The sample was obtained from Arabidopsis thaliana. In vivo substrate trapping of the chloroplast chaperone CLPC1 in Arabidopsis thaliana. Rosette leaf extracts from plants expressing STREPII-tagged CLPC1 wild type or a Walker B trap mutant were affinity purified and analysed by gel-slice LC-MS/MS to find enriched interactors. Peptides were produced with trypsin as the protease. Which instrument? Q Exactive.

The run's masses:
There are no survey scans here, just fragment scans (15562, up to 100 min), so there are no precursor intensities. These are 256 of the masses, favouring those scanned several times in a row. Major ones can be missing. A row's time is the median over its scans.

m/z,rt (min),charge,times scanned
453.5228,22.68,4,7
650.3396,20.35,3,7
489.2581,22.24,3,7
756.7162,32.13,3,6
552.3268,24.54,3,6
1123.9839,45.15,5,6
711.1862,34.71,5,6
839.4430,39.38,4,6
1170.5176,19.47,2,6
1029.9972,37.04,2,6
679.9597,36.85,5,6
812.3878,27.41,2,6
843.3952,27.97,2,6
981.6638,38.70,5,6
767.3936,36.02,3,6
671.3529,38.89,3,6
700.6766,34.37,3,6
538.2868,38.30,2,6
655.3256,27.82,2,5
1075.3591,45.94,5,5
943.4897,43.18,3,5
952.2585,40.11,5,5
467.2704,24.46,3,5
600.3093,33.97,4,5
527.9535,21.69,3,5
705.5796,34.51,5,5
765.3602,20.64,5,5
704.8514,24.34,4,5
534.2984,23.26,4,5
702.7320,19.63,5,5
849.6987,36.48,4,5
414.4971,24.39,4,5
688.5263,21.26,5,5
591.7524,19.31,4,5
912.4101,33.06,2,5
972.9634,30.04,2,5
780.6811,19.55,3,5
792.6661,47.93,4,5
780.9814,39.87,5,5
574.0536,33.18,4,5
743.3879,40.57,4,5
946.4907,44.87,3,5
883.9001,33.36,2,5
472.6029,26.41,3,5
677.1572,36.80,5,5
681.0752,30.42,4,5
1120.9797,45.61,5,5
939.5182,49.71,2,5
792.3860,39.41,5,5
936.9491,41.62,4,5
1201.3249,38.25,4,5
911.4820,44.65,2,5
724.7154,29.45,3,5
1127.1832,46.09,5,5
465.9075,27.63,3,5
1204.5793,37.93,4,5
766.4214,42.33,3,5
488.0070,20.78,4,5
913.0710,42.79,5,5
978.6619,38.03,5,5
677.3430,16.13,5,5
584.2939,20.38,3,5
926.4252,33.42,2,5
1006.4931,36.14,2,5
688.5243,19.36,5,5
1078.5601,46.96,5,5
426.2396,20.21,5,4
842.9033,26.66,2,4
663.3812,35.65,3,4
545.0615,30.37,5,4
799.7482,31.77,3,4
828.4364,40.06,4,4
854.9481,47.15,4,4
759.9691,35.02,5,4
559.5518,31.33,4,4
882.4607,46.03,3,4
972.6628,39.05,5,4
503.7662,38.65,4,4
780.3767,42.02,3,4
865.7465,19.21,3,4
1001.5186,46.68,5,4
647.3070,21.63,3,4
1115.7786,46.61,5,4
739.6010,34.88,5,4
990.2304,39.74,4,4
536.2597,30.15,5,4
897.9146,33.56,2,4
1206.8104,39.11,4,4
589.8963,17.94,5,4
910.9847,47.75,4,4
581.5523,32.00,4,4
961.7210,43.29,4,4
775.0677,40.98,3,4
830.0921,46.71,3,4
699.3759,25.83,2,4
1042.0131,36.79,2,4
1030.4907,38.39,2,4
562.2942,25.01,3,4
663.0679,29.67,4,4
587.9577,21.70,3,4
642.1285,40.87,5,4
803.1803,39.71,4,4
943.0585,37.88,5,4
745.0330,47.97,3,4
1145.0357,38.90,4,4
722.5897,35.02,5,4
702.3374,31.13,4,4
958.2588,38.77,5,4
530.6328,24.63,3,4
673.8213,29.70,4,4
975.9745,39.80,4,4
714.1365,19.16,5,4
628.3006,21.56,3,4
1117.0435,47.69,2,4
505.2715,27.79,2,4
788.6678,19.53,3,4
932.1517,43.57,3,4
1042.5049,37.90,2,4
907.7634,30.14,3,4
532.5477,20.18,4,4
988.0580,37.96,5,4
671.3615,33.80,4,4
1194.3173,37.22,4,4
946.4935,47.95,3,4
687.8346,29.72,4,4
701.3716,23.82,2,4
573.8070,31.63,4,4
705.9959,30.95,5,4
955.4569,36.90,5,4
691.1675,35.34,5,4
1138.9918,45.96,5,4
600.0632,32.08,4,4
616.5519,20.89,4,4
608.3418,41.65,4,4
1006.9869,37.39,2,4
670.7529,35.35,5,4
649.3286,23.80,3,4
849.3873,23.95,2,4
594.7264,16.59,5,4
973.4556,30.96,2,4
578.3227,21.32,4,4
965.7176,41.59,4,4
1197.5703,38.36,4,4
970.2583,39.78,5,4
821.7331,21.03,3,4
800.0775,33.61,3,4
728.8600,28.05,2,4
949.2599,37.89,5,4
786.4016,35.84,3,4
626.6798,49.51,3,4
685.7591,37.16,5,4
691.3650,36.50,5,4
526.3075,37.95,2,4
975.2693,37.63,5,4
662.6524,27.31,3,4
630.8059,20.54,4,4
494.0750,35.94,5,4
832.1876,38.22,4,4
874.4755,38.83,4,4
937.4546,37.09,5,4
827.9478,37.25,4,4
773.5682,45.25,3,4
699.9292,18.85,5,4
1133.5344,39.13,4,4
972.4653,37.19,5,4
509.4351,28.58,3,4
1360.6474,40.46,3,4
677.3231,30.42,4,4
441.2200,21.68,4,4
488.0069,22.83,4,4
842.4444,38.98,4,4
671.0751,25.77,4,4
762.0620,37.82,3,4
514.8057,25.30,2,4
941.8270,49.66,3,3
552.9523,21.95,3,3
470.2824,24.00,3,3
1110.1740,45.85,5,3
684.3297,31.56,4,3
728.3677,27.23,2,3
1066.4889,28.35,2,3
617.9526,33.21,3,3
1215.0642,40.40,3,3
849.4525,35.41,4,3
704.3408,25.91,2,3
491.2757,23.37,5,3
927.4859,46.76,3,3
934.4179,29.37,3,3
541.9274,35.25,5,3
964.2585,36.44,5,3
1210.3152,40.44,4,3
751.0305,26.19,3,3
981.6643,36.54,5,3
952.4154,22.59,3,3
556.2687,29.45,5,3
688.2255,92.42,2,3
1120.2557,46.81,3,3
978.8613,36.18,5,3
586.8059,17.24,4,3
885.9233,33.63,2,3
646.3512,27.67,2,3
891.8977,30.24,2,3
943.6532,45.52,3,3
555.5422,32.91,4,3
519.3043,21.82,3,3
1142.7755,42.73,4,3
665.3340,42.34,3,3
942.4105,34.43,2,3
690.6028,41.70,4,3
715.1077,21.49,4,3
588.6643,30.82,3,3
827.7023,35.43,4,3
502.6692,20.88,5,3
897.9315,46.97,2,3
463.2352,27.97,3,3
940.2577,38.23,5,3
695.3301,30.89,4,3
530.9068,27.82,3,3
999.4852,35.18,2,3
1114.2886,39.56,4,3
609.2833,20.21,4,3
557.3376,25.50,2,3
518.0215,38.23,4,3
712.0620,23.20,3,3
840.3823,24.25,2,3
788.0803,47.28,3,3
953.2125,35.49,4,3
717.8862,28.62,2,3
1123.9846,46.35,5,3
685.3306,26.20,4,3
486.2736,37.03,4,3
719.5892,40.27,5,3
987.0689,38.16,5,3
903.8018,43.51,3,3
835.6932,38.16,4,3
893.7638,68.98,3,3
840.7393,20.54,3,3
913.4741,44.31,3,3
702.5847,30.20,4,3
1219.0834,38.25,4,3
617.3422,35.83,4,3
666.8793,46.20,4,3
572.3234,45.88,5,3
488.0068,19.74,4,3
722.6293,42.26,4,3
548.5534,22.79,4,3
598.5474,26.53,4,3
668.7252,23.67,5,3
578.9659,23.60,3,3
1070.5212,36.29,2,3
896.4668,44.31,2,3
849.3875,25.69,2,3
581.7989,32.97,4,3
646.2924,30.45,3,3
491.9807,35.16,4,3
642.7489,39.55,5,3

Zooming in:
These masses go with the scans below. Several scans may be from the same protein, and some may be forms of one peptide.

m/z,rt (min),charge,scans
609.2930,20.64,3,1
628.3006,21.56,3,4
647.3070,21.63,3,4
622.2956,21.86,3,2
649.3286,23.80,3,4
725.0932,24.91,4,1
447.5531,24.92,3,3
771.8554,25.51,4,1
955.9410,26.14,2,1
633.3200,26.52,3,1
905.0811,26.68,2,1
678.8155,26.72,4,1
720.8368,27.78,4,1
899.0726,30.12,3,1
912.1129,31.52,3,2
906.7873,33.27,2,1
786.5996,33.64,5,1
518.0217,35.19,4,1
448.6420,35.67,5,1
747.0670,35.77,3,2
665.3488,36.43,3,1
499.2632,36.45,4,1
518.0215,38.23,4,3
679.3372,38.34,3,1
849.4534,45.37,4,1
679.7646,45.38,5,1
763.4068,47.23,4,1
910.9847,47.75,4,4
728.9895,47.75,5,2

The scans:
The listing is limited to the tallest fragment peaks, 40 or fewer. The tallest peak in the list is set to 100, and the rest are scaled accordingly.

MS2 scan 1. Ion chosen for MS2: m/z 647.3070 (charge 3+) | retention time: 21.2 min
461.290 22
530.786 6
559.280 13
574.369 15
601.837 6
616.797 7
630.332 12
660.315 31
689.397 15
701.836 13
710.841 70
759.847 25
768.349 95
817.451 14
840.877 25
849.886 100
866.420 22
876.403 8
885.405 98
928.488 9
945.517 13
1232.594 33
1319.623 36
Matches:
  GLAYDTSDD(+57.02)QQDITRGK | medium, 75%
  GLAYDTSD(+57.02)DQQDITRGK | very low, 15%
The fragments leave the site open.
From: Ribulose bisphosphate carboxylase/oxygenase activase, chloroplastic (RCA, P10896)
Identified fragments for the leading candidate: y14++ = 849.886, y15++ = 885.405, y13++ = 768.349, y12++ = 710.841, y11 = 1319.623, y10 = 1232.594, y11++ = 660.315, y13-NH3++ = 759.847, y14-H2O++ = 840.877, y4 = 461.290, y5 = 574.369, y6 = 689.397, y7 = 817.451, y12-H2O++ = 701.836, y9++ = 559.280, y8 = 945.517, y8-NH3 = 928.488, y15-H2O++ = 876.403, y10++ = 616.797

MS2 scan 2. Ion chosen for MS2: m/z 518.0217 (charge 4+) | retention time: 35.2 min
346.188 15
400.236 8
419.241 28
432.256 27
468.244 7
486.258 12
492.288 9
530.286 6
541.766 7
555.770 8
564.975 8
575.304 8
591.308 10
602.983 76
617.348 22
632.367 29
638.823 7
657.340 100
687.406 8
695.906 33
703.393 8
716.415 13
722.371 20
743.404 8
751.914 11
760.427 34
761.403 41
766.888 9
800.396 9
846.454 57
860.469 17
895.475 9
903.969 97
Matches:
  VYDD(+57.02)EVRKFVESLGVEK | low, 50%
  VYD(+57.02)DEVRKFVESLGVEK | very low, 10%
  VYDDE(+57.02)VRKFVESLGVEK | very low, 10%
The fragments leave the site open.
From: Ribulose bisphosphate carboxylase/oxygenase activase, chloroplastic (RCA, P10896), if the peptide is right
Identified fragments for the leading candidate: y16+++ = 657.340, y15++ = 903.969, y15+++ = 602.983, y14++ = 846.454, y7 = 761.403, y13++ = 760.427, y12++ = 695.906, y6 = 632.367, y8 = 860.469, y13-NH3++ = 751.914, y7-H2O = 743.404, y12-NH3++ = 687.406

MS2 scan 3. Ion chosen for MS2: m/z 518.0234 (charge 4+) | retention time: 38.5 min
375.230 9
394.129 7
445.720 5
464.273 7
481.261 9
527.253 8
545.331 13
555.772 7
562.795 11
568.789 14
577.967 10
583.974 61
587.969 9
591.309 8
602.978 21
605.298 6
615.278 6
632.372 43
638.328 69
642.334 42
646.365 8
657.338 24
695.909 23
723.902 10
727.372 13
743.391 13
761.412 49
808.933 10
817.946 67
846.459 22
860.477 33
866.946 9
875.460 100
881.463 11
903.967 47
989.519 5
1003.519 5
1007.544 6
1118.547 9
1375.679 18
Matches:
  VYDDE(+57.02)VRKFVESLGVEK | very low, 25%
  VYDD(+57.02)EVRKFVESLGVEK | very low, 20%
  VYD(+57.02)DEVRKFVESLGVEK | very low, 20%
The fragments leave the site open.
From: Ribulose bisphosphate carboxylase/oxygenase activase, chloroplastic (RCA, P10896), if the peptide is right
Identified fragments for the leading candidate: y7 = 761.412, y15++ = 903.967, y6 = 632.372, y8 = 860.477, y16+++ = 657.338, y12++ = 695.909, y14++ = 846.459, y15+++ = 602.978, y5 = 545.331, y7-H2O = 743.391, y3 = 375.230, y11++ = 646.365, y12+++ = 464.273, int YDD = 394.129, y9 = 1007.544, b9++ = 605.298, y9-H2O = 989.519

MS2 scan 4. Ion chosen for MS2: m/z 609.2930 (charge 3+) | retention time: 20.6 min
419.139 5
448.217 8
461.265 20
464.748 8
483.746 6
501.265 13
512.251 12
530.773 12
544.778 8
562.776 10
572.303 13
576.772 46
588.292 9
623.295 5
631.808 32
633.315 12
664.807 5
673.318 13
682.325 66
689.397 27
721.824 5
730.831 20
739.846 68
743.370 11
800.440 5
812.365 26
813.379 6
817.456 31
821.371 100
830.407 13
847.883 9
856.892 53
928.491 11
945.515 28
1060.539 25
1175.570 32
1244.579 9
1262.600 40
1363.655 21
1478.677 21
Matches:
  LAYDTSDDQQDITRGK | high, 99%
From: Ribulose bisphosphate carboxylase/oxygenase activase, chloroplastic (RCA, P10896)
Identified fragments: y14++ = 821.371, y13++ = 739.846, y12++ = 682.325, y15++ = 856.892, y11 = 1262.600, y11++ = 631.808, y10 = 1175.570, y7 = 817.456, y8 = 945.515, y6 = 689.397, y14-H2O++ = 812.365, y9 = 1060.539, y12 = 1363.655, y13 = 1478.677, y13-H2O++ = 730.831, y12-H2O++ = 673.318, y9++ = 530.773, y8-NH3 = 928.491, y10++ = 588.292, y15-H2O++ = 847.883, y11-H2O = 1244.579, y8-NH3++ = 464.748, y11-NH3++ = 623.295, y7-NH3 = 800.440

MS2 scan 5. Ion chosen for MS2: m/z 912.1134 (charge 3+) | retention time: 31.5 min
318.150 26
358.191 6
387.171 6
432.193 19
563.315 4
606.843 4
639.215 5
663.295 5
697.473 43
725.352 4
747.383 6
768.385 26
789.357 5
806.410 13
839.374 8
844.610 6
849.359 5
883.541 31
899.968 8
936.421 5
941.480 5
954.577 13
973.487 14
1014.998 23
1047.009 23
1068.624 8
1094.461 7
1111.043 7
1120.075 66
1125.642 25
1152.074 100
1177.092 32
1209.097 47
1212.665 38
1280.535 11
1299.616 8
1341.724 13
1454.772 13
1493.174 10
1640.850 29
Matches:
  M(+15.99)GINPIMM(+31.99)SAGELESGNAGEPAKLIR | low, 50%
  M(+15.99)GINPIM(+31.99)MSAGELESGNAGEPAKLIR | low, 40%
The fragments leave the site open.
From: Ribulose bisphosphate carboxylase/oxygenase activase, chloroplastic (RCA, P10896)
Identified fragments for the leading candidate: y22++ = 1152.074, y23++ = 1209.097, y6 = 697.473, y12 = 1212.665, y8 = 883.541, y16 = 1640.850, b3 = 318.150, y11 = 1125.642, y20++ = 1047.009, b4 = 432.193, y9 = 954.577, y13 = 1341.724, b12 = 1280.535, y18++ = 899.968, y10 = 1068.624, b10 = 1094.461, y11++ = 563.315, y12++ = 606.843

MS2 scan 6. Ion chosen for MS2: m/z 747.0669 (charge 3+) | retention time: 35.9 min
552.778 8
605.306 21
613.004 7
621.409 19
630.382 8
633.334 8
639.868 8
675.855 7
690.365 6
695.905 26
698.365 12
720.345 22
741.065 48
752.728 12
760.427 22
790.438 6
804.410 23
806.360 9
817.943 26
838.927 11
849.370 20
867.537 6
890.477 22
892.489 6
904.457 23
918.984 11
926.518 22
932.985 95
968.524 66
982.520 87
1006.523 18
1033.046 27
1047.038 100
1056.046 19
Matches:
  ARVYDDEVRKFVESLGVEK | high, 99%
From: Ribulose bisphosphate carboxylase/oxygenase activase, chloroplastic (RCA, P10896)
Identified fragments: b18++ = 1047.038, b16++ = 932.985, b17++ = 982.520, p-H2O+++ = 741.065, y12++ = 695.905, y14++ = 817.943, b13++ = 804.410, b15++ = 904.457, y13++ = 760.427, b6 = 720.345, b5 = 605.306, b7 = 849.370, y17++ = 1006.523, b14-H2O++ = 838.927, b9++ = 552.778, b11++ = 690.365

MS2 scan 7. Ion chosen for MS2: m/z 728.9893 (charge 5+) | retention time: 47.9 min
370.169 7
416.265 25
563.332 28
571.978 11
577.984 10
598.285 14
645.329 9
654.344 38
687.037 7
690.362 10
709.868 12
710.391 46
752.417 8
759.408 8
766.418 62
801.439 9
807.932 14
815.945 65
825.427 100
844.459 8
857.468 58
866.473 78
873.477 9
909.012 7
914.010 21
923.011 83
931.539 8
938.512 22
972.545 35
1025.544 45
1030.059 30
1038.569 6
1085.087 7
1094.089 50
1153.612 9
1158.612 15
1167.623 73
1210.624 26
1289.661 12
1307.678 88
Matches:
  GIFRTDKIKDEDIVTLVDQFPGQSIDFFGALR | high, 99%
From: Ribulose bisphosphate carboxylase/oxygenase activase, chloroplastic (RCA, P10896)
Identified fragments: y7 = 825.427, y12 = 1307.678, b16++ = 923.011, b15++ = 866.473, b20++ = 1167.623, b14++ = 815.945, b13++ = 766.418, b15-H2O++ = 857.468, b19++ = 1094.089, y9 = 1025.544, y12++ = 654.344, b17++ = 972.545, b18++ = 1030.059, y5 = 563.332, y11 = 1210.624, y4 = 416.265, y8 = 938.512, b16-H2O++ = 914.010, b20-H2O++ = 1158.612, int PGQSID = 598.285, y12-H2O = 1289.661, b12++ = 709.868, b6 = 690.362, b15+++ = 577.984, y10 = 1153.612, b8 = 931.539, b19-H2O++ = 1085.087, b18+++ = 687.037

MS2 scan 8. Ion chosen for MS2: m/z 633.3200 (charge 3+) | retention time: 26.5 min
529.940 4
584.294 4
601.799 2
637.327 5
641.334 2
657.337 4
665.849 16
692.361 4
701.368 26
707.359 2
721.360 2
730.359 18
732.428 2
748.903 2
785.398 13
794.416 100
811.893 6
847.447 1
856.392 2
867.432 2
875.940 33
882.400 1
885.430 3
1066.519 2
Matches:
  FYWAPTREDRIGVC(+57.02)K | fairly high, 90%
From: Ribulose bisphosphate carboxylase/oxygenase activase, chloroplastic (RCA, P10896)
Identified fragments: y14++ = 875.940, y12++ = 701.368, y11++ = 665.849, y13-H2O++ = 785.398, y12-H2O++ = 692.361, y14+++ = 584.294, y13+++ = 529.940, y11-NH3++ = 657.337, y7 = 847.447

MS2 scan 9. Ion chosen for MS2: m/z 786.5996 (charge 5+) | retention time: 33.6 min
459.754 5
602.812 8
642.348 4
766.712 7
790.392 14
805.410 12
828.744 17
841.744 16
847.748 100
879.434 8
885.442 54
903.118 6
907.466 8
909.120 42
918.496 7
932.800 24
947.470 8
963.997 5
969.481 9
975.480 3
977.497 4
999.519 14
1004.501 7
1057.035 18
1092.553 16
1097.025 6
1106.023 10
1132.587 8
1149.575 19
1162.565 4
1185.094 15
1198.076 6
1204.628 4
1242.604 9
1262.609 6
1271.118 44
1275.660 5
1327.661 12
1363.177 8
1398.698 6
Matches:
  VQLAETYLSQAALGDANADAIGRGTFYGKTEEKEPSK | high, 99%
From: a variant or close relative of Ribulose bisphosphate carboxylase/oxygenase activase, chloroplastic (RCA, P10896)
Identified fragments: y24+++ = 847.748, y25+++ = 885.442, y24++ = 1271.118, y26+++ = 909.120, y27+++ = 932.800, y21++ = 1149.575, y19++ = 1057.035, y23+++ = 828.744, y20++ = 1092.553, y22++ = 1185.094, y22+++ = 790.392, y18++ = 999.519, b7 = 805.410, y25++ = 1327.661, y23++ = 1242.604, y16++ = 907.466, y26++ = 1363.177, y10 = 1132.587, y8 = 947.470, y29+++ = 1004.501, b8 = 918.496, y21+++ = 766.712, y24-NH3++ = 1262.609, y27++ = 1398.698, y17++ = 963.997, b12 = 1275.660, b11 = 1204.628, b6 = 642.348, y28+++ = 975.480

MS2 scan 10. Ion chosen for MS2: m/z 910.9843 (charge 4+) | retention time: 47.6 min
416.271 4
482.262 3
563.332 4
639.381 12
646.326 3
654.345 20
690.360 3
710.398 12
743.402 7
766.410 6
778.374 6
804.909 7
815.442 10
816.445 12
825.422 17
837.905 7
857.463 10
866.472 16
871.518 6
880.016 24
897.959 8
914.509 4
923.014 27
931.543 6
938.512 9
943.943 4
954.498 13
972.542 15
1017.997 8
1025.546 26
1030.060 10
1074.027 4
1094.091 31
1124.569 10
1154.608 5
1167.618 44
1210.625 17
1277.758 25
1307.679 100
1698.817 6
Same neutral mass as scan 7, in a different charge state and at about the same time. The peaks in common include that scan's b20++, y5, y7, y8, y9, y11, y12 and y12++.
Matches:
  GIFRTDKIKDEDIVTLVDQFPGQSIDFFGALR | fairly high, 90%
From: Ribulose bisphosphate carboxylase/oxygenase activase, chloroplastic (RCA, P10896)
Identified fragments: y12 = 1307.679, b20++ = 1167.618, b19++ = 1094.091, b16++ = 923.014, y9 = 1025.546, y12++ = 654.345, y7 = 825.422, y11 = 1210.625, b15++ = 866.472, b17++ = 972.542, y6 = 710.398, b15-H2O++ = 857.463, b18++ = 1030.060, y8 = 938.512, b8 = 931.543, b13++ = 766.410, b8-NH3 = 914.509, y5 = 563.332, b6 = 690.360

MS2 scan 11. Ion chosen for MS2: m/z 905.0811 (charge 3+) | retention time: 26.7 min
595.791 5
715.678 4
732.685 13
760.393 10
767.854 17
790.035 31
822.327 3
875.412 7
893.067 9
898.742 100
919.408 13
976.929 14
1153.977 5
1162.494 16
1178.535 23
Matches:
  QTDGDRWRGLAYDTSDDQQDITR isolated at M+1 | low, 60%
From: Ribulose bisphosphate carboxylase/oxygenase activase, chloroplastic (RCA, P10896), if the peptide is right
Identified fragments: p-H2O+++ = 898.742, y20+++ = 790.035, y10 = 1178.535, b13++ = 767.854, b20++ = 1162.494, b17++ = 976.929, b16++ = 919.408, y6 = 760.393, y7 = 875.412, b20-NH3++ = 1153.977

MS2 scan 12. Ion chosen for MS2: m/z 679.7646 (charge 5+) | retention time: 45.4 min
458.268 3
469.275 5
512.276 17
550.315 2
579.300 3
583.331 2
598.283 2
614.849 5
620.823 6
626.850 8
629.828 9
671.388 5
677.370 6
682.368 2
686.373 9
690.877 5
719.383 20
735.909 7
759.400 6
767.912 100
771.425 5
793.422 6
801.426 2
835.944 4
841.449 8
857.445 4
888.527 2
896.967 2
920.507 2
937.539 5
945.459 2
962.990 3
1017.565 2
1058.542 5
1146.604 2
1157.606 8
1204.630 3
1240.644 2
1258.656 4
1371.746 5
Matches:
  TDKIKDEDIVTLVDQFPGQSIDFFGALRAR | high, 99%
From: Ribulose bisphosphate carboxylase/oxygenase activase, chloroplastic (RCA, P10896)
Identified fragments: y14++ = 767.912, y13++ = 719.383, y14+++ = 512.276, b12++ = 686.373, b11++ = 629.828, y11++ = 626.850, b10 = 1157.606, y15++ = 841.449, b13++ = 735.909, y14-NH3++ = 759.400, b11-H2O++ = 620.823, b12-H2O++ = 677.370, b14++ = 793.422, y8 = 937.539, y8++ = 469.275, b12 = 1371.746, y12++ = 690.877, b9 = 1058.542, b15++ = 857.445, b11 = 1258.656, y17++ = 962.990, b10++ = 579.300, b4 = 458.268, y12-NH3++ = 682.368, y8-NH3 = 920.507, y10++ = 583.331, int PGQSID = 598.283, b11-H2O = 1240.644, b8 = 945.459, y16-NH3++ = 896.967

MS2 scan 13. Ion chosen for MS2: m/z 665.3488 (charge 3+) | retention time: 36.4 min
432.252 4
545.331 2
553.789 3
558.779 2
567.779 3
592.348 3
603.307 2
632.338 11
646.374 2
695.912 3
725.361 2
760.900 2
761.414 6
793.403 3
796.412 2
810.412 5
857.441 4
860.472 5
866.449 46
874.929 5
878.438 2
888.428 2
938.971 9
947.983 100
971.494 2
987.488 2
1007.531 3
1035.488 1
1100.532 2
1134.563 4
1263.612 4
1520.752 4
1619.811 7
Matches:
  VYD(-18.01)DEVRKFVESLGVEK | very low, 35%
  VYDD(-18.01)EVRKFVESLGVEK | very low, 35%
  VYDDE(-18.01)VRKFVESLGVEK | very low, 15%
The fragments leave the site open.
From: Ribulose bisphosphate carboxylase/oxygenase activase, chloroplastic (RCA, P10896)
Identified fragments for the leading candidate: y16++ = 947.983, y15++ = 866.449, y16-H2O++ = 938.971, b14 = 1619.811, y7 = 761.414, y8 = 860.472, b14++ = 810.412, b9 = 1134.563, y15-H2O++ = 857.441, y4 = 432.252, y12++ = 695.912, y9 = 1007.531, b9++ = 567.779, b12++ = 725.361, y11++ = 646.374, b9-H2O++ = 558.779, y5 = 545.331, b8 = 987.488

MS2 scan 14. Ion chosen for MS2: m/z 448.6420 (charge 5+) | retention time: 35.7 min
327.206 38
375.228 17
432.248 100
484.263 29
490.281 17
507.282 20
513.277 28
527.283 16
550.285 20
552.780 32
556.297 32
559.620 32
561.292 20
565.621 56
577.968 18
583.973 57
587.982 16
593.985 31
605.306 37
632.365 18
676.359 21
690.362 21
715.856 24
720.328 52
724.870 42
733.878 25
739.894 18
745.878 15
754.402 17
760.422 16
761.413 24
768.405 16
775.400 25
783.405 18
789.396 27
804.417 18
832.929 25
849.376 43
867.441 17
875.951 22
Same neutral mass as scan 6, at another charge and at about the same time. Recurring here: scan 6's b5, b6, b7, b9++, b11++, b13++ and y13++.
Matches:
  ARVYDDEVRKFVESLGVEK | high, 99%
From: Ribulose bisphosphate carboxylase/oxygenase activase, chloroplastic (RCA, P10896)
Identified fragments: y4 = 432.248, y15+++ = 583.973, b14+++ = 565.621, b6 = 720.328, b7 = 849.376, b5 = 605.306, b9++ = 552.780, y7 = 761.413, b11++ = 690.362, y13+++ = 507.282, y6 = 632.365, b13++ = 804.417, b12++ = 739.894, y3 = 375.228, b4 = 490.281, y13++ = 760.422

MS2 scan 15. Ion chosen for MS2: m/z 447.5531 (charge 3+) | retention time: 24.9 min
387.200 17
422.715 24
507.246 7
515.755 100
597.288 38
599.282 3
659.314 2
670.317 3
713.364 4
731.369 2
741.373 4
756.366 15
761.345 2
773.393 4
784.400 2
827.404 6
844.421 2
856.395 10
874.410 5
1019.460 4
Against scan 8, this peptide measures about 557.30 Da lighter. Shifted by that mass, divided by the ion's charge: scan 8's y11++ to 387.200 (y6++ here), y12++ to 422.715 (y7++ here), y14++ to 597.288 (y9++ here).
Matches:
  FYWAPTREDR | fairly high, 90%
From: Ribulose bisphosphate carboxylase/oxygenase activase, chloroplastic (RCA, P10896)
Identified fragments: y8++ = 515.755, y9++ = 597.288, y7++ = 422.715, y6++ = 387.200, y6-NH3 = 756.366, y8-NH3++ = 507.246, y7-NH3 = 827.404, y6 = 773.393, y5-NH3 = 659.314, y7 = 844.421

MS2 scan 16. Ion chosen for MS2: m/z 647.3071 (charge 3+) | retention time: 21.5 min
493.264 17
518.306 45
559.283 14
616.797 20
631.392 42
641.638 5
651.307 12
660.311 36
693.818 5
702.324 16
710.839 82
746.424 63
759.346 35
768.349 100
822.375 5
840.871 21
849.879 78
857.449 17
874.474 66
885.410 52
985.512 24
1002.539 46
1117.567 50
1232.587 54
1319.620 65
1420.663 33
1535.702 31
Matches: no peptide assigned

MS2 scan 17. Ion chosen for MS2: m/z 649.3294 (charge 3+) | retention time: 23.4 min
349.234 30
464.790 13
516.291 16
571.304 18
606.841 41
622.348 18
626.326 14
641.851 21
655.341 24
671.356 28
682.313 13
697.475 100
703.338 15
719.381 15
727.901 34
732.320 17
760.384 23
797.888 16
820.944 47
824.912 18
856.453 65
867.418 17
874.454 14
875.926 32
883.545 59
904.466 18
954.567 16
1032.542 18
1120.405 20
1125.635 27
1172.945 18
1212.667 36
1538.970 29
Matches:
  M(+15.99)SAGELESGNAGEPAKLIR | high, 99%
From: Ribulose bisphosphate carboxylase/oxygenase activase, chloroplastic (RCA, P10896)
Identified fragments: y6 = 697.475, y17++ = 856.453, y8 = 883.545, y16++ = 820.944, y12++ = 606.841, y12 = 1212.667, y14++ = 727.901, y6++ = 349.234, y13++ = 671.356, y11 = 1125.635, y17+++ = 571.304, y9 = 954.567, y14-NH3++ = 719.381

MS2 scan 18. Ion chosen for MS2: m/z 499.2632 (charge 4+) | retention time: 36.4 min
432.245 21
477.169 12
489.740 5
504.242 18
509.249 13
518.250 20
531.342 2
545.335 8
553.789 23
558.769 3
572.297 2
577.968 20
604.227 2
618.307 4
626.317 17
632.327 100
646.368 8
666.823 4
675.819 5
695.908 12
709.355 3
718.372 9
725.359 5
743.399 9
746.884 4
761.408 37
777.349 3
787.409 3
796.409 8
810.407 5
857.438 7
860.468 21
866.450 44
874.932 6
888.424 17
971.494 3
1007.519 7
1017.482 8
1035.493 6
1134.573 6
Matches:
  VYD(-18.01)DEVRKFVESLGVEK | very low, 35%
  VYDD(-18.01)EVRKFVESLGVEK | very low, 35%
  VYDDE(-18.01)VRKFVESLGVEK | very low, 15%
The fragments leave the site open.
From: Ribulose bisphosphate carboxylase/oxygenase activase, chloroplastic (RCA, P10896)
Identified fragments for the leading candidate: y16+++ = 632.327, y15++ = 866.450, y7 = 761.408, y4 = 432.245, y8 = 860.468, y15+++ = 577.968, y12++ = 695.908, y7-H2O = 743.399, y11++ = 646.368, y5 = 545.335, y15-H2O++ = 857.438, b9 = 1134.573, b12++ = 725.359, b14++ = 810.407, b9-H2O++ = 558.769, b5 = 604.227, int VRKF = 531.342

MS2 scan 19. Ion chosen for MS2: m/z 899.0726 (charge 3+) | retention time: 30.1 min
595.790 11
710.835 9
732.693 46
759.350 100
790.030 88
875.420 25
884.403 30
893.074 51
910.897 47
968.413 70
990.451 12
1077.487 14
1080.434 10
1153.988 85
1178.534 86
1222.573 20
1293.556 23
Matches:
  (-17.03)-QTDGDRWRGLAYDTSDDQQDITR | fairly high, 90%
From: Ribulose bisphosphate carboxylase/oxygenase activase, chloroplastic (RCA, P10896)
Identified fragments: b13++ = 759.350, y10 = 1178.534, b20++ = 1153.988, b17++ = 968.413, p-H2O+++ = 893.074, b16++ = 910.897, y7 = 875.420, y11 = 1293.556, b11-NH3 = 1222.573, y9 = 1077.487, y8 = 990.451

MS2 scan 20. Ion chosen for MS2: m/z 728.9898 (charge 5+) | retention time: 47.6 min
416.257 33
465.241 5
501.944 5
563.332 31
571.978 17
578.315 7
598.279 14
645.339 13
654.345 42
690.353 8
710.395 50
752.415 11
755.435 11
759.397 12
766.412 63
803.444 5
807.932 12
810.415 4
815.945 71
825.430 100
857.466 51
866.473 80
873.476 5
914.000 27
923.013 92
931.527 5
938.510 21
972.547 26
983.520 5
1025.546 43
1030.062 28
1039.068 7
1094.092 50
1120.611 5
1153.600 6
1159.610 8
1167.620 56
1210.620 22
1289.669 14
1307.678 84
Same precursor as scan 7 and at about the same time. Recurring here: scan 7's y5, y7, y8, y9, y10, y11, y12 and y12++.
Matches:
  GIFRTDKIKDEDIVTLVDQFPGQSIDFFGALR | high, 99%
From: Ribulose bisphosphate carboxylase/oxygenase activase, chloroplastic (RCA, P10896)
Identified fragments: y7 = 825.430, b16++ = 923.013, y12 = 1307.678, b15++ = 866.473, b14++ = 815.945, b13++ = 766.412, b20++ = 1167.620, b15-H2O++ = 857.466, y6 = 710.395, b19++ = 1094.092, y9 = 1025.546, y12++ = 654.345, y4 = 416.257, y5 = 563.332, b18++ = 1030.062, b16-H2O++ = 914.000, b17++ = 972.547, y11 = 1210.620, y8 = 938.510, y12-H2O = 1289.669, y12-H2O++ = 645.339, b6 = 690.353, y10 = 1153.600, b8 = 931.527

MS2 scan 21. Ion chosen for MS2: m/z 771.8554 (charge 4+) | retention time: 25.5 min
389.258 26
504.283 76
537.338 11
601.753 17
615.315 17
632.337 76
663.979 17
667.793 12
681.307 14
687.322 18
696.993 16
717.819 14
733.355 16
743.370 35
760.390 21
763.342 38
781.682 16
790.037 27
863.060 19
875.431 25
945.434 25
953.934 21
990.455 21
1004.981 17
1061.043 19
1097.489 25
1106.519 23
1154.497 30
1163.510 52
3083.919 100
Against scan 19, the neutral mass is about 389.20 Da heavier. Recurring here: that scan's y7 and y8. Moved by the same mass, divided by the ion's charge: that scan's b13++ to 953.934 (b16++ here).
Matches:
  EDKQTDGDRWRGLAYDTSDDQQDITR | fairly high, 90%
From: Ribulose bisphosphate carboxylase/oxygenase activase, chloroplastic (RCA, P10896)
Identified fragments: y4 = 504.283, y5 = 632.337, y6-NH3 = 743.370, b20-NH3++ = 1154.497, y20+++ = 790.037, y3 = 389.258, y7 = 875.431, b16-NH3++ = 945.434, b16++ = 953.934, y6 = 760.390, y8 = 990.455, y5-NH3 = 615.315

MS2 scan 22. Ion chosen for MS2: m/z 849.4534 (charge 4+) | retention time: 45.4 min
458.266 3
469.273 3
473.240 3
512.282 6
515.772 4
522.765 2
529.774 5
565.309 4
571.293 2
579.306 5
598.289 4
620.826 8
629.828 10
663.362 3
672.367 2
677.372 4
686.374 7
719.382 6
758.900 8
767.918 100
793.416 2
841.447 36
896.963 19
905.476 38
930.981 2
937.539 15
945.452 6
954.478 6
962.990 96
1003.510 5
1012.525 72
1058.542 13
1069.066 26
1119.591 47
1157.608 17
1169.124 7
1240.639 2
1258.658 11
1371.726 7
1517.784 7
Same neutral mass as scan 12, at another charge and at about the same time. The peaks in common include that scan's b14++, y8, y8++, y13++, y14++, y14+++, y15++ and y17++.
Matches:
  TDKIKDEDIVTLVDQFPGQSIDFFGALRAR | fairly high, 90%
From: Ribulose bisphosphate carboxylase/oxygenase activase, chloroplastic (RCA, P10896)
Identified fragments: y14++ = 767.918, y17++ = 962.990, y18++ = 1012.525, y20++ = 1119.591, y16++ = 905.476, y15++ = 841.447, y19++ = 1069.066, y16-NH3++ = 896.963, b10 = 1157.608, y8 = 937.539, b9 = 1058.542, b11 = 1258.658, b11++ = 629.828, b11-H2O++ = 620.826, y14-H2O++ = 758.900, y21++ = 1169.124, b12 = 1371.726, b12++ = 686.374, y14-NH3 = 1517.784, b8 = 945.452, y13++ = 719.382, y17-NH3++ = 954.478, y14+++ = 512.282, b10++ = 579.306, y18-H2O++ = 1003.510, b9++ = 529.774, b12-H2O++ = 677.372, int PGQSID = 598.289, b4 = 458.266, y8++ = 469.273, b14++ = 793.416, b16++ = 930.981, b11-H2O = 1240.639

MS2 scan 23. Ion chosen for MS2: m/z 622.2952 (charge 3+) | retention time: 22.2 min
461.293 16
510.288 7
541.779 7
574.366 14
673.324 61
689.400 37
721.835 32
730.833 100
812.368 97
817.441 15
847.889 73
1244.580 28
Matches:
  GLAYDTSD(-18.01)DQQDITRGK | very low, 35%
  GLAYDTSDD(-18.01)QQDITRGK | very low, 35%
  GLAYDTS(-18.01)DDQQDITRGK | very low, 5%
The fragments leave the site open.
From: Ribulose bisphosphate carboxylase/oxygenase activase, chloroplastic (RCA, P10896)
Identified fragments for the leading candidate: y13++ = 730.833, y14++ = 812.368, y15++ = 847.889, y12++ = 673.324, y6 = 689.400, y13-H2O++ = 721.835, y11 = 1244.580, y7 = 817.441, y5 = 574.366

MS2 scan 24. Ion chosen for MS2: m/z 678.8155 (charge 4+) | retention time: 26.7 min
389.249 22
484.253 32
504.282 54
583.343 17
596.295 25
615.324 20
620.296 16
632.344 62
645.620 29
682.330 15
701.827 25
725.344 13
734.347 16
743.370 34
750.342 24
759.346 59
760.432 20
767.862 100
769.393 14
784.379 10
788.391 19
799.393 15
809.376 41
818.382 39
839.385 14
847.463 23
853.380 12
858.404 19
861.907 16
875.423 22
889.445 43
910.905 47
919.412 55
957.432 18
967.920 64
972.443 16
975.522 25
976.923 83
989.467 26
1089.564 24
Compared with scan 19, this peptide measures about 17.04 Da heavier. Recurring here: scan 19's y7. Shifted by that mass, divided by the ion's charge: scan 19's b13++ to 767.862, b16++ to 919.412, b17++ to 976.923.
Matches:
  QTDGDRWRGLAYDTSDDQQDITR | fairly high, 90%
From: Ribulose bisphosphate carboxylase/oxygenase activase, chloroplastic (RCA, P10896)
Identified fragments: b13++ = 767.862, b17++ = 976.923, b17-H2O++ = 967.920, y5 = 632.344, b13-NH3++ = 759.346, b16++ = 919.412, y4 = 504.282, b16-NH3++ = 910.905, b14-H2O++ = 809.376, b14++ = 818.382, y6-NH3 = 743.370, b12-NH3++ = 701.827, y7 = 875.423, y3 = 389.249, y7-NH3 = 858.404, b15++ = 861.907, y8-H2O = 972.443, b11-NH3++ = 620.296, b15-NH3++ = 853.380

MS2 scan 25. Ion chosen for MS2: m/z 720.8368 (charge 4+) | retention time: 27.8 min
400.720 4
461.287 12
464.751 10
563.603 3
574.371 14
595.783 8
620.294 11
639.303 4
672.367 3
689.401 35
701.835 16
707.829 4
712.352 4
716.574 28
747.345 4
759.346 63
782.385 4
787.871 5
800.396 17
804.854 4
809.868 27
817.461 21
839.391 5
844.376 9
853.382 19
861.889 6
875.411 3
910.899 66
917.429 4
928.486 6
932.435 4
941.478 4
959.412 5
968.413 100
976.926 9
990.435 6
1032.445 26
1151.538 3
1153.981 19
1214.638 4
Against scan 19, this peptide measures about 185.12 Da heavier. Shared peaks include that scan's b13++, b16++, b17++ and b20++.
Matches:
  (-17.03)-QTDGDRWRGLAYDTSDDQQDITRGK | fairly high, 90%
From: Ribulose bisphosphate carboxylase/oxygenase activase, chloroplastic (RCA, P10896)
Identified fragments: b17++ = 968.413, b16++ = 910.899, b13++ = 759.346, y6 = 689.401, p-NH3++++ = 716.574, b14++ = 809.868, b18++ = 1032.445, y7 = 817.461, b20++ = 1153.981, b15++ = 853.382, b12++ = 701.835, y5 = 574.371, y4 = 461.287, b11++ = 620.294, y8-NH3++ = 464.751, b15-H2O++ = 844.376, y8-NH3 = 928.486, b17-H2O++ = 959.412, y7-NH3++ = 400.720, y6-NH3 = 672.367, b10-NH3 = 1151.538

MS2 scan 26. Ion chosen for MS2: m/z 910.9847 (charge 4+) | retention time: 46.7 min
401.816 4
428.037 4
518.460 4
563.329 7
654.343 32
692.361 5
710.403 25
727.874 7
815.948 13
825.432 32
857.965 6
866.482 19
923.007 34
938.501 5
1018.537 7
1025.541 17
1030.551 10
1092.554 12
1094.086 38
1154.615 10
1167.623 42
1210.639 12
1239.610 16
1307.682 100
Same neutral mass as scan 7, at another charge. The peaks in common include scan 7's b20++, y5, y7, y8, y9, y11, y12 and y12++.
Matches:
  GIFRTDKIKDEDIVTLVDQFPGQSIDFFGALR | fairly high, 90%
From: Ribulose bisphosphate carboxylase/oxygenase activase, chloroplastic (RCA, P10896)
Identified fragments: y12 = 1307.682, b20++ = 1167.623, b19++ = 1094.086, b16++ = 923.007, y7 = 825.432, y12++ = 654.343, y6 = 710.403, b15++ = 866.482, y9 = 1025.541, b14++ = 815.948, y11 = 1210.639, y13++ = 727.874, y5 = 563.329, b15-NH3++ = 857.965, y8 = 938.501

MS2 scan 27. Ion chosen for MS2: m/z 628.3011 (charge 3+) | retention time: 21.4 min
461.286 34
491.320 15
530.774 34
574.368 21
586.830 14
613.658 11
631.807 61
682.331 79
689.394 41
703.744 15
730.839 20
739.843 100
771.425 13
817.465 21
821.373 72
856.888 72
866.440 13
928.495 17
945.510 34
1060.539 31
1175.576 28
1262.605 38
Compared with scan 4, the neutral mass is about 57.02 Da heavier. Recurring here: that scan's y9++, y10, y11, y11++, y12++, y13++, y14++ and y15++.
Matches:
  GLAYDTSDDQQDITRGK | high, 99%
From: Ribulose bisphosphate carboxylase/oxygenase activase, chloroplastic (RCA, P10896)
Identified fragments: y13++ = 739.843, y12++ = 682.331, y14++ = 821.373, y15++ = 856.888, y11++ = 631.807, y6 = 689.394, y11 = 1262.605, y9++ = 530.774, y4 = 461.286, y8 = 945.510, y9 = 1060.539, y10 = 1175.576, y7 = 817.465, y5 = 574.368, y13-H2O++ = 730.839, y8-NH3 = 928.495

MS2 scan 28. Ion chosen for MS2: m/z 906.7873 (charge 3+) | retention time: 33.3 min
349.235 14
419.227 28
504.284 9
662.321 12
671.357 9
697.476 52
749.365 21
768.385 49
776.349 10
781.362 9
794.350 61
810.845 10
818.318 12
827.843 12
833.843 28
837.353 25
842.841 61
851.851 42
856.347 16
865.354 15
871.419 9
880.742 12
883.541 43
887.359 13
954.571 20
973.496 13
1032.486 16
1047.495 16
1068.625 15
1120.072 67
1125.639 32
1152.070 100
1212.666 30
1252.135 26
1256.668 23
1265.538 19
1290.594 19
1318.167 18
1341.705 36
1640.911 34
Against scan 17, this peptide measures about 772.37 Da heavier. The peaks in common include that scan's y6, y6++, y8, y9, y11, y12 and y13++.
Matches:
  MGINPIM(+15.99)M(+15.99)SAGELESGNAGEPAKLIR | fairly high, 90%
From: Ribulose bisphosphate carboxylase/oxygenase activase, chloroplastic (RCA, P10896)
Identified fragments: y22++ = 1152.070, y22-CH4SO++ = 1120.072, y6 = 697.476, y8 = 883.541, y13 = 1341.705, y11 = 1125.639, y12 = 1212.666, y9 = 954.571, y10 = 1068.625, y6++ = 349.235, y19++ = 973.496, y13++ = 671.357

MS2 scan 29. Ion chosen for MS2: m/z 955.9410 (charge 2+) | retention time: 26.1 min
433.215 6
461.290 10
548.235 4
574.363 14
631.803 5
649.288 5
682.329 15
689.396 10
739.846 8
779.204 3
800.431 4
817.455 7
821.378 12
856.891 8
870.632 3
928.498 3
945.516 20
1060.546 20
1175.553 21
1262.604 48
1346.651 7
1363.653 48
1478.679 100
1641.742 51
Relative to scan 27, the neutral mass is about 27.99 Da heavier. Recurring here: that scan's y9, y10, y11, y11++, y12++, y13++, y14++ and y15++.
Matches:
  (+27.99)-GLAYDTSDDQQDITRGK | fairly high, 85%
From: Ribulose bisphosphate carboxylase/oxygenase activase, chloroplastic (RCA, P10896)
Identified fragments: y13 = 1478.679, y14 = 1641.742, y12 = 1363.653, y11 = 1262.604, y10 = 1175.553, y8 = 945.516, y9 = 1060.546, y12++ = 682.329, y5 = 574.363, y14++ = 821.378, y6 = 689.396, y4 = 461.290, y15++ = 856.891, y13++ = 739.846, y7 = 817.455, b4 = 433.215, b6 = 649.288, y11++ = 631.803, y7-NH3 = 800.431, b5 = 548.235, y8-NH3 = 928.498

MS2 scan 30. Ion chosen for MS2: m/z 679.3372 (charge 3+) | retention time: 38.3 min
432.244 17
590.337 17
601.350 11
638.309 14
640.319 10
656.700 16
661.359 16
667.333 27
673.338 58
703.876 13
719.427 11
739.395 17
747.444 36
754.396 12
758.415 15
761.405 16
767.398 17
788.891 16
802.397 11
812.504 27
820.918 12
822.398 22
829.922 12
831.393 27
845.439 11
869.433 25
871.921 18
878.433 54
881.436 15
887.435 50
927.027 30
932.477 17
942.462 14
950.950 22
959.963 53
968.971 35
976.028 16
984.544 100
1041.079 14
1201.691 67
Matches:
  VYDDEVRKFVESLGVEK with an aluminium ion in place of three protons (+23.958 Da) (unlocalised) | low, 40%
From: Ribulose bisphosphate carboxylase/oxygenase activase, chloroplastic (RCA, P10896), if the peptide is right
Identified fragments: p-H2O+++ = 673.338, y15-H2O++ = 878.433, y16-H2O++ = 959.963, y15++ = 887.435, y16++ = 968.971, b14++ = 831.393, b15-H2O++ = 871.921, y4 = 432.244, y7 = 761.405, b10++ = 638.309, y14-H2O++ = 820.918, y14++ = 829.922

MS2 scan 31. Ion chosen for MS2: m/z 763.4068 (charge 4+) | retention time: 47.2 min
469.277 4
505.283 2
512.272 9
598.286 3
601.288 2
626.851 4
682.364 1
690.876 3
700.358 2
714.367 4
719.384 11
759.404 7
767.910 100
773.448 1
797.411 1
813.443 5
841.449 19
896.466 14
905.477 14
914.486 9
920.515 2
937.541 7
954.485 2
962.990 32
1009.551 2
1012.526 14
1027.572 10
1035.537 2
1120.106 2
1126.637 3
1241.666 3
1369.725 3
Compared with scan 22, the neutral mass is about 344.19 Da lighter. Shared peaks include that scan's y8, y8++, y13++, y14++, y15++, y16++, y17++ and y18++. Shifted by that mass: scan 22's b9 to 714.367 (b6 here), b11 to 914.486 (b8 here).
Matches:
  IKDEDIVTLVDQFPGQSIDFFGALRAR | high, 99%
From: Ribulose bisphosphate carboxylase/oxygenase activase, chloroplastic (RCA, P10896)
Identified fragments: y14++ = 767.910, y17++ = 962.990, y15++ = 841.449, y16++ = 905.477, y18++ = 1012.526, y13++ = 719.384, b9 = 1027.572, b8 = 914.486, y8 = 937.541, y14-NH3++ = 759.404, b7 = 813.443, y11++ = 626.851, y8++ = 469.277, b6 = 714.367, y12++ = 690.876, int PGQSID = 598.286, b10 = 1126.637, b11 = 1241.666, b12 = 1369.725, b9-H2O = 1009.551, y9-NH3 = 1035.537, b5 = 601.288, y8-NH3 = 920.515, b9-H2O++ = 505.283, y17-NH3++ = 954.485, y12-NH3++ = 682.364, y7-NH3 = 773.448

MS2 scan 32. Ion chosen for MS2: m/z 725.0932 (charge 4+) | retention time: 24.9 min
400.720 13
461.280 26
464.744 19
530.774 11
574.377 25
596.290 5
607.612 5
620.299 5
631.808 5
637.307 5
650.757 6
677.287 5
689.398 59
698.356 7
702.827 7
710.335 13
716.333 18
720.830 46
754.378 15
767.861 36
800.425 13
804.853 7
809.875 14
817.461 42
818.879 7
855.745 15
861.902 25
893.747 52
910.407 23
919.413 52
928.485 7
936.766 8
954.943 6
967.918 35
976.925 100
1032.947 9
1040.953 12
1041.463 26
Compared with scan 25, the neutral mass is about 17.03 Da heavier. Recurring here: scan 25's y4, y5, y6 and y7. Moved by the same mass, divided by the ion's charge: scan 25's b12++ to 710.335, b13++ to 767.861, b15++ to 861.902, b16++ to 919.413, b17++ to 976.925.
Matches:
  QTDGDRWRGLAYDTSDDQQDITRGK | fairly high, 90%
From: Ribulose bisphosphate carboxylase/oxygenase activase, chloroplastic (RCA, P10896)
Identified fragments: b17++ = 976.925, y6 = 689.398, b16++ = 919.413, p-NH3++++ = 720.830, y7 = 817.461, b13++ = 767.861, b17-H2O++ = 967.918, y4 = 461.280, b18++ 13C = 1041.463, y5 = 574.377, b15++ = 861.902, b16-H2O++ = 910.407, y8-NH3++ = 464.744, b14-NH3++ = 809.875, b12++ = 710.335, y7-NH3 = 800.425, y7-NH3++ = 400.720, b18++ = 1040.953, y9++ = 530.774, y8-NH3 = 928.485, b11-NH3++ = 620.299, y11++ = 631.808

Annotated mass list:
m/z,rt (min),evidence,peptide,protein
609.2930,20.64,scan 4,LAYDTSDDQQDITRGK,RCA
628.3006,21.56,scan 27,GLAYDTSDDQQDITRGK,RCA
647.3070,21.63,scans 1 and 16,GLAYDTSDD(+57.02)QQDITRGK (site uncertain),RCA
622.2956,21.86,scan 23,GLAYDTSD(-18.01)DQQDITRGK (site uncertain),RCA
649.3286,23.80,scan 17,M(+15.99)SAGELESGNAGEPAKLIR,RCA
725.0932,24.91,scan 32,QTDGDRWRGLAYDTSDDQQDITRGK,RCA
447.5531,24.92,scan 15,FYWAPTREDR,RCA
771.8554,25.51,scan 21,EDKQTDGDRWRGLAYDTSDDQQDITR,RCA
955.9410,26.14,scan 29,(+27.99)-GLAYDTSDDQQDITRGK,RCA
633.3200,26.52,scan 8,FYWAPTREDRIGVC(+57.02)K,RCA
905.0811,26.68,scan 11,QTDGDRWRGLAYDTSDDQQDITR isolated at M+1 (uncertain),"RCA, if the peptide is right"
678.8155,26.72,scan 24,QTDGDRWRGLAYDTSDDQQDITR,RCA
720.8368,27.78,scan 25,(-17.03)-QTDGDRWRGLAYDTSDDQQDITRGK,RCA
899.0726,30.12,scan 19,(-17.03)-QTDGDRWRGLAYDTSDDQQDITR,RCA
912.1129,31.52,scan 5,M(+15.99)GINPIMM(+31.99)SAGELESGNAGEPAKLIR (site uncertain),RCA
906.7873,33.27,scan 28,MGINPIM(+15.99)M(+15.99)SAGELESGNAGEPAKLIR,RCA
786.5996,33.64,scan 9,VQLAETYLSQAALGDANADAIGRGTFYGKTEEKEPSK,a variant or close relative of RCA
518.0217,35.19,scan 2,VYDD(+57.02)EVRKFVESLGVEK (only a guess),"RCA, if the peptide is right"
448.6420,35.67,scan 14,ARVYDDEVRKFVESLGVEK,RCA
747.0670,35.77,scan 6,ARVYDDEVRKFVESLGVEK,RCA
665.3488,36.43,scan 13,VYD(-18.01)DEVRKFVESLGVEK (site uncertain),RCA
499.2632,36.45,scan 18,VYD(-18.01)DEVRKFVESLGVEK (site uncertain),RCA
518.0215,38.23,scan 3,VYDDE(+57.02)VRKFVESLGVEK (only a guess),"RCA, if the peptide is right"
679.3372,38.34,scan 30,VYDDEVRKFVESLGVEK with an aluminium ion in place of three protons (+23.958 Da); the site is not settled (only a guess),"RCA, if the peptide is right"
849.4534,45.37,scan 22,TDKIKDEDIVTLVDQFPGQSIDFFGALRAR,RCA
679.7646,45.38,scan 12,TDKIKDEDIVTLVDQFPGQSIDFFGALRAR,RCA
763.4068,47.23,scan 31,IKDEDIVTLVDQFPGQSIDFFGALRAR,RCA
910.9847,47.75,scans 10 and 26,GIFRTDKIKDEDIVTLVDQFPGQSIDFFGALR,RCA
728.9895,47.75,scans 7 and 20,GIFRTDKIKDEDIVTLVDQFPGQSIDFFGALR,RCA

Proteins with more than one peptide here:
- Scans 1, 4, 5, 6, 7, 8, 9, 10, 12, 13, 14, 15, 17, 18, 19, 20, 21, 22, 23, 24, 25, 26, 27, 28, 29, 31 and 32: 15 peptides of Ribulose bisphosphate carboxylase/oxygenase activase, chloroplastic (RCA, P10896) or of its close relatives. Scans 2, 3, 11 and 30 may belong here too.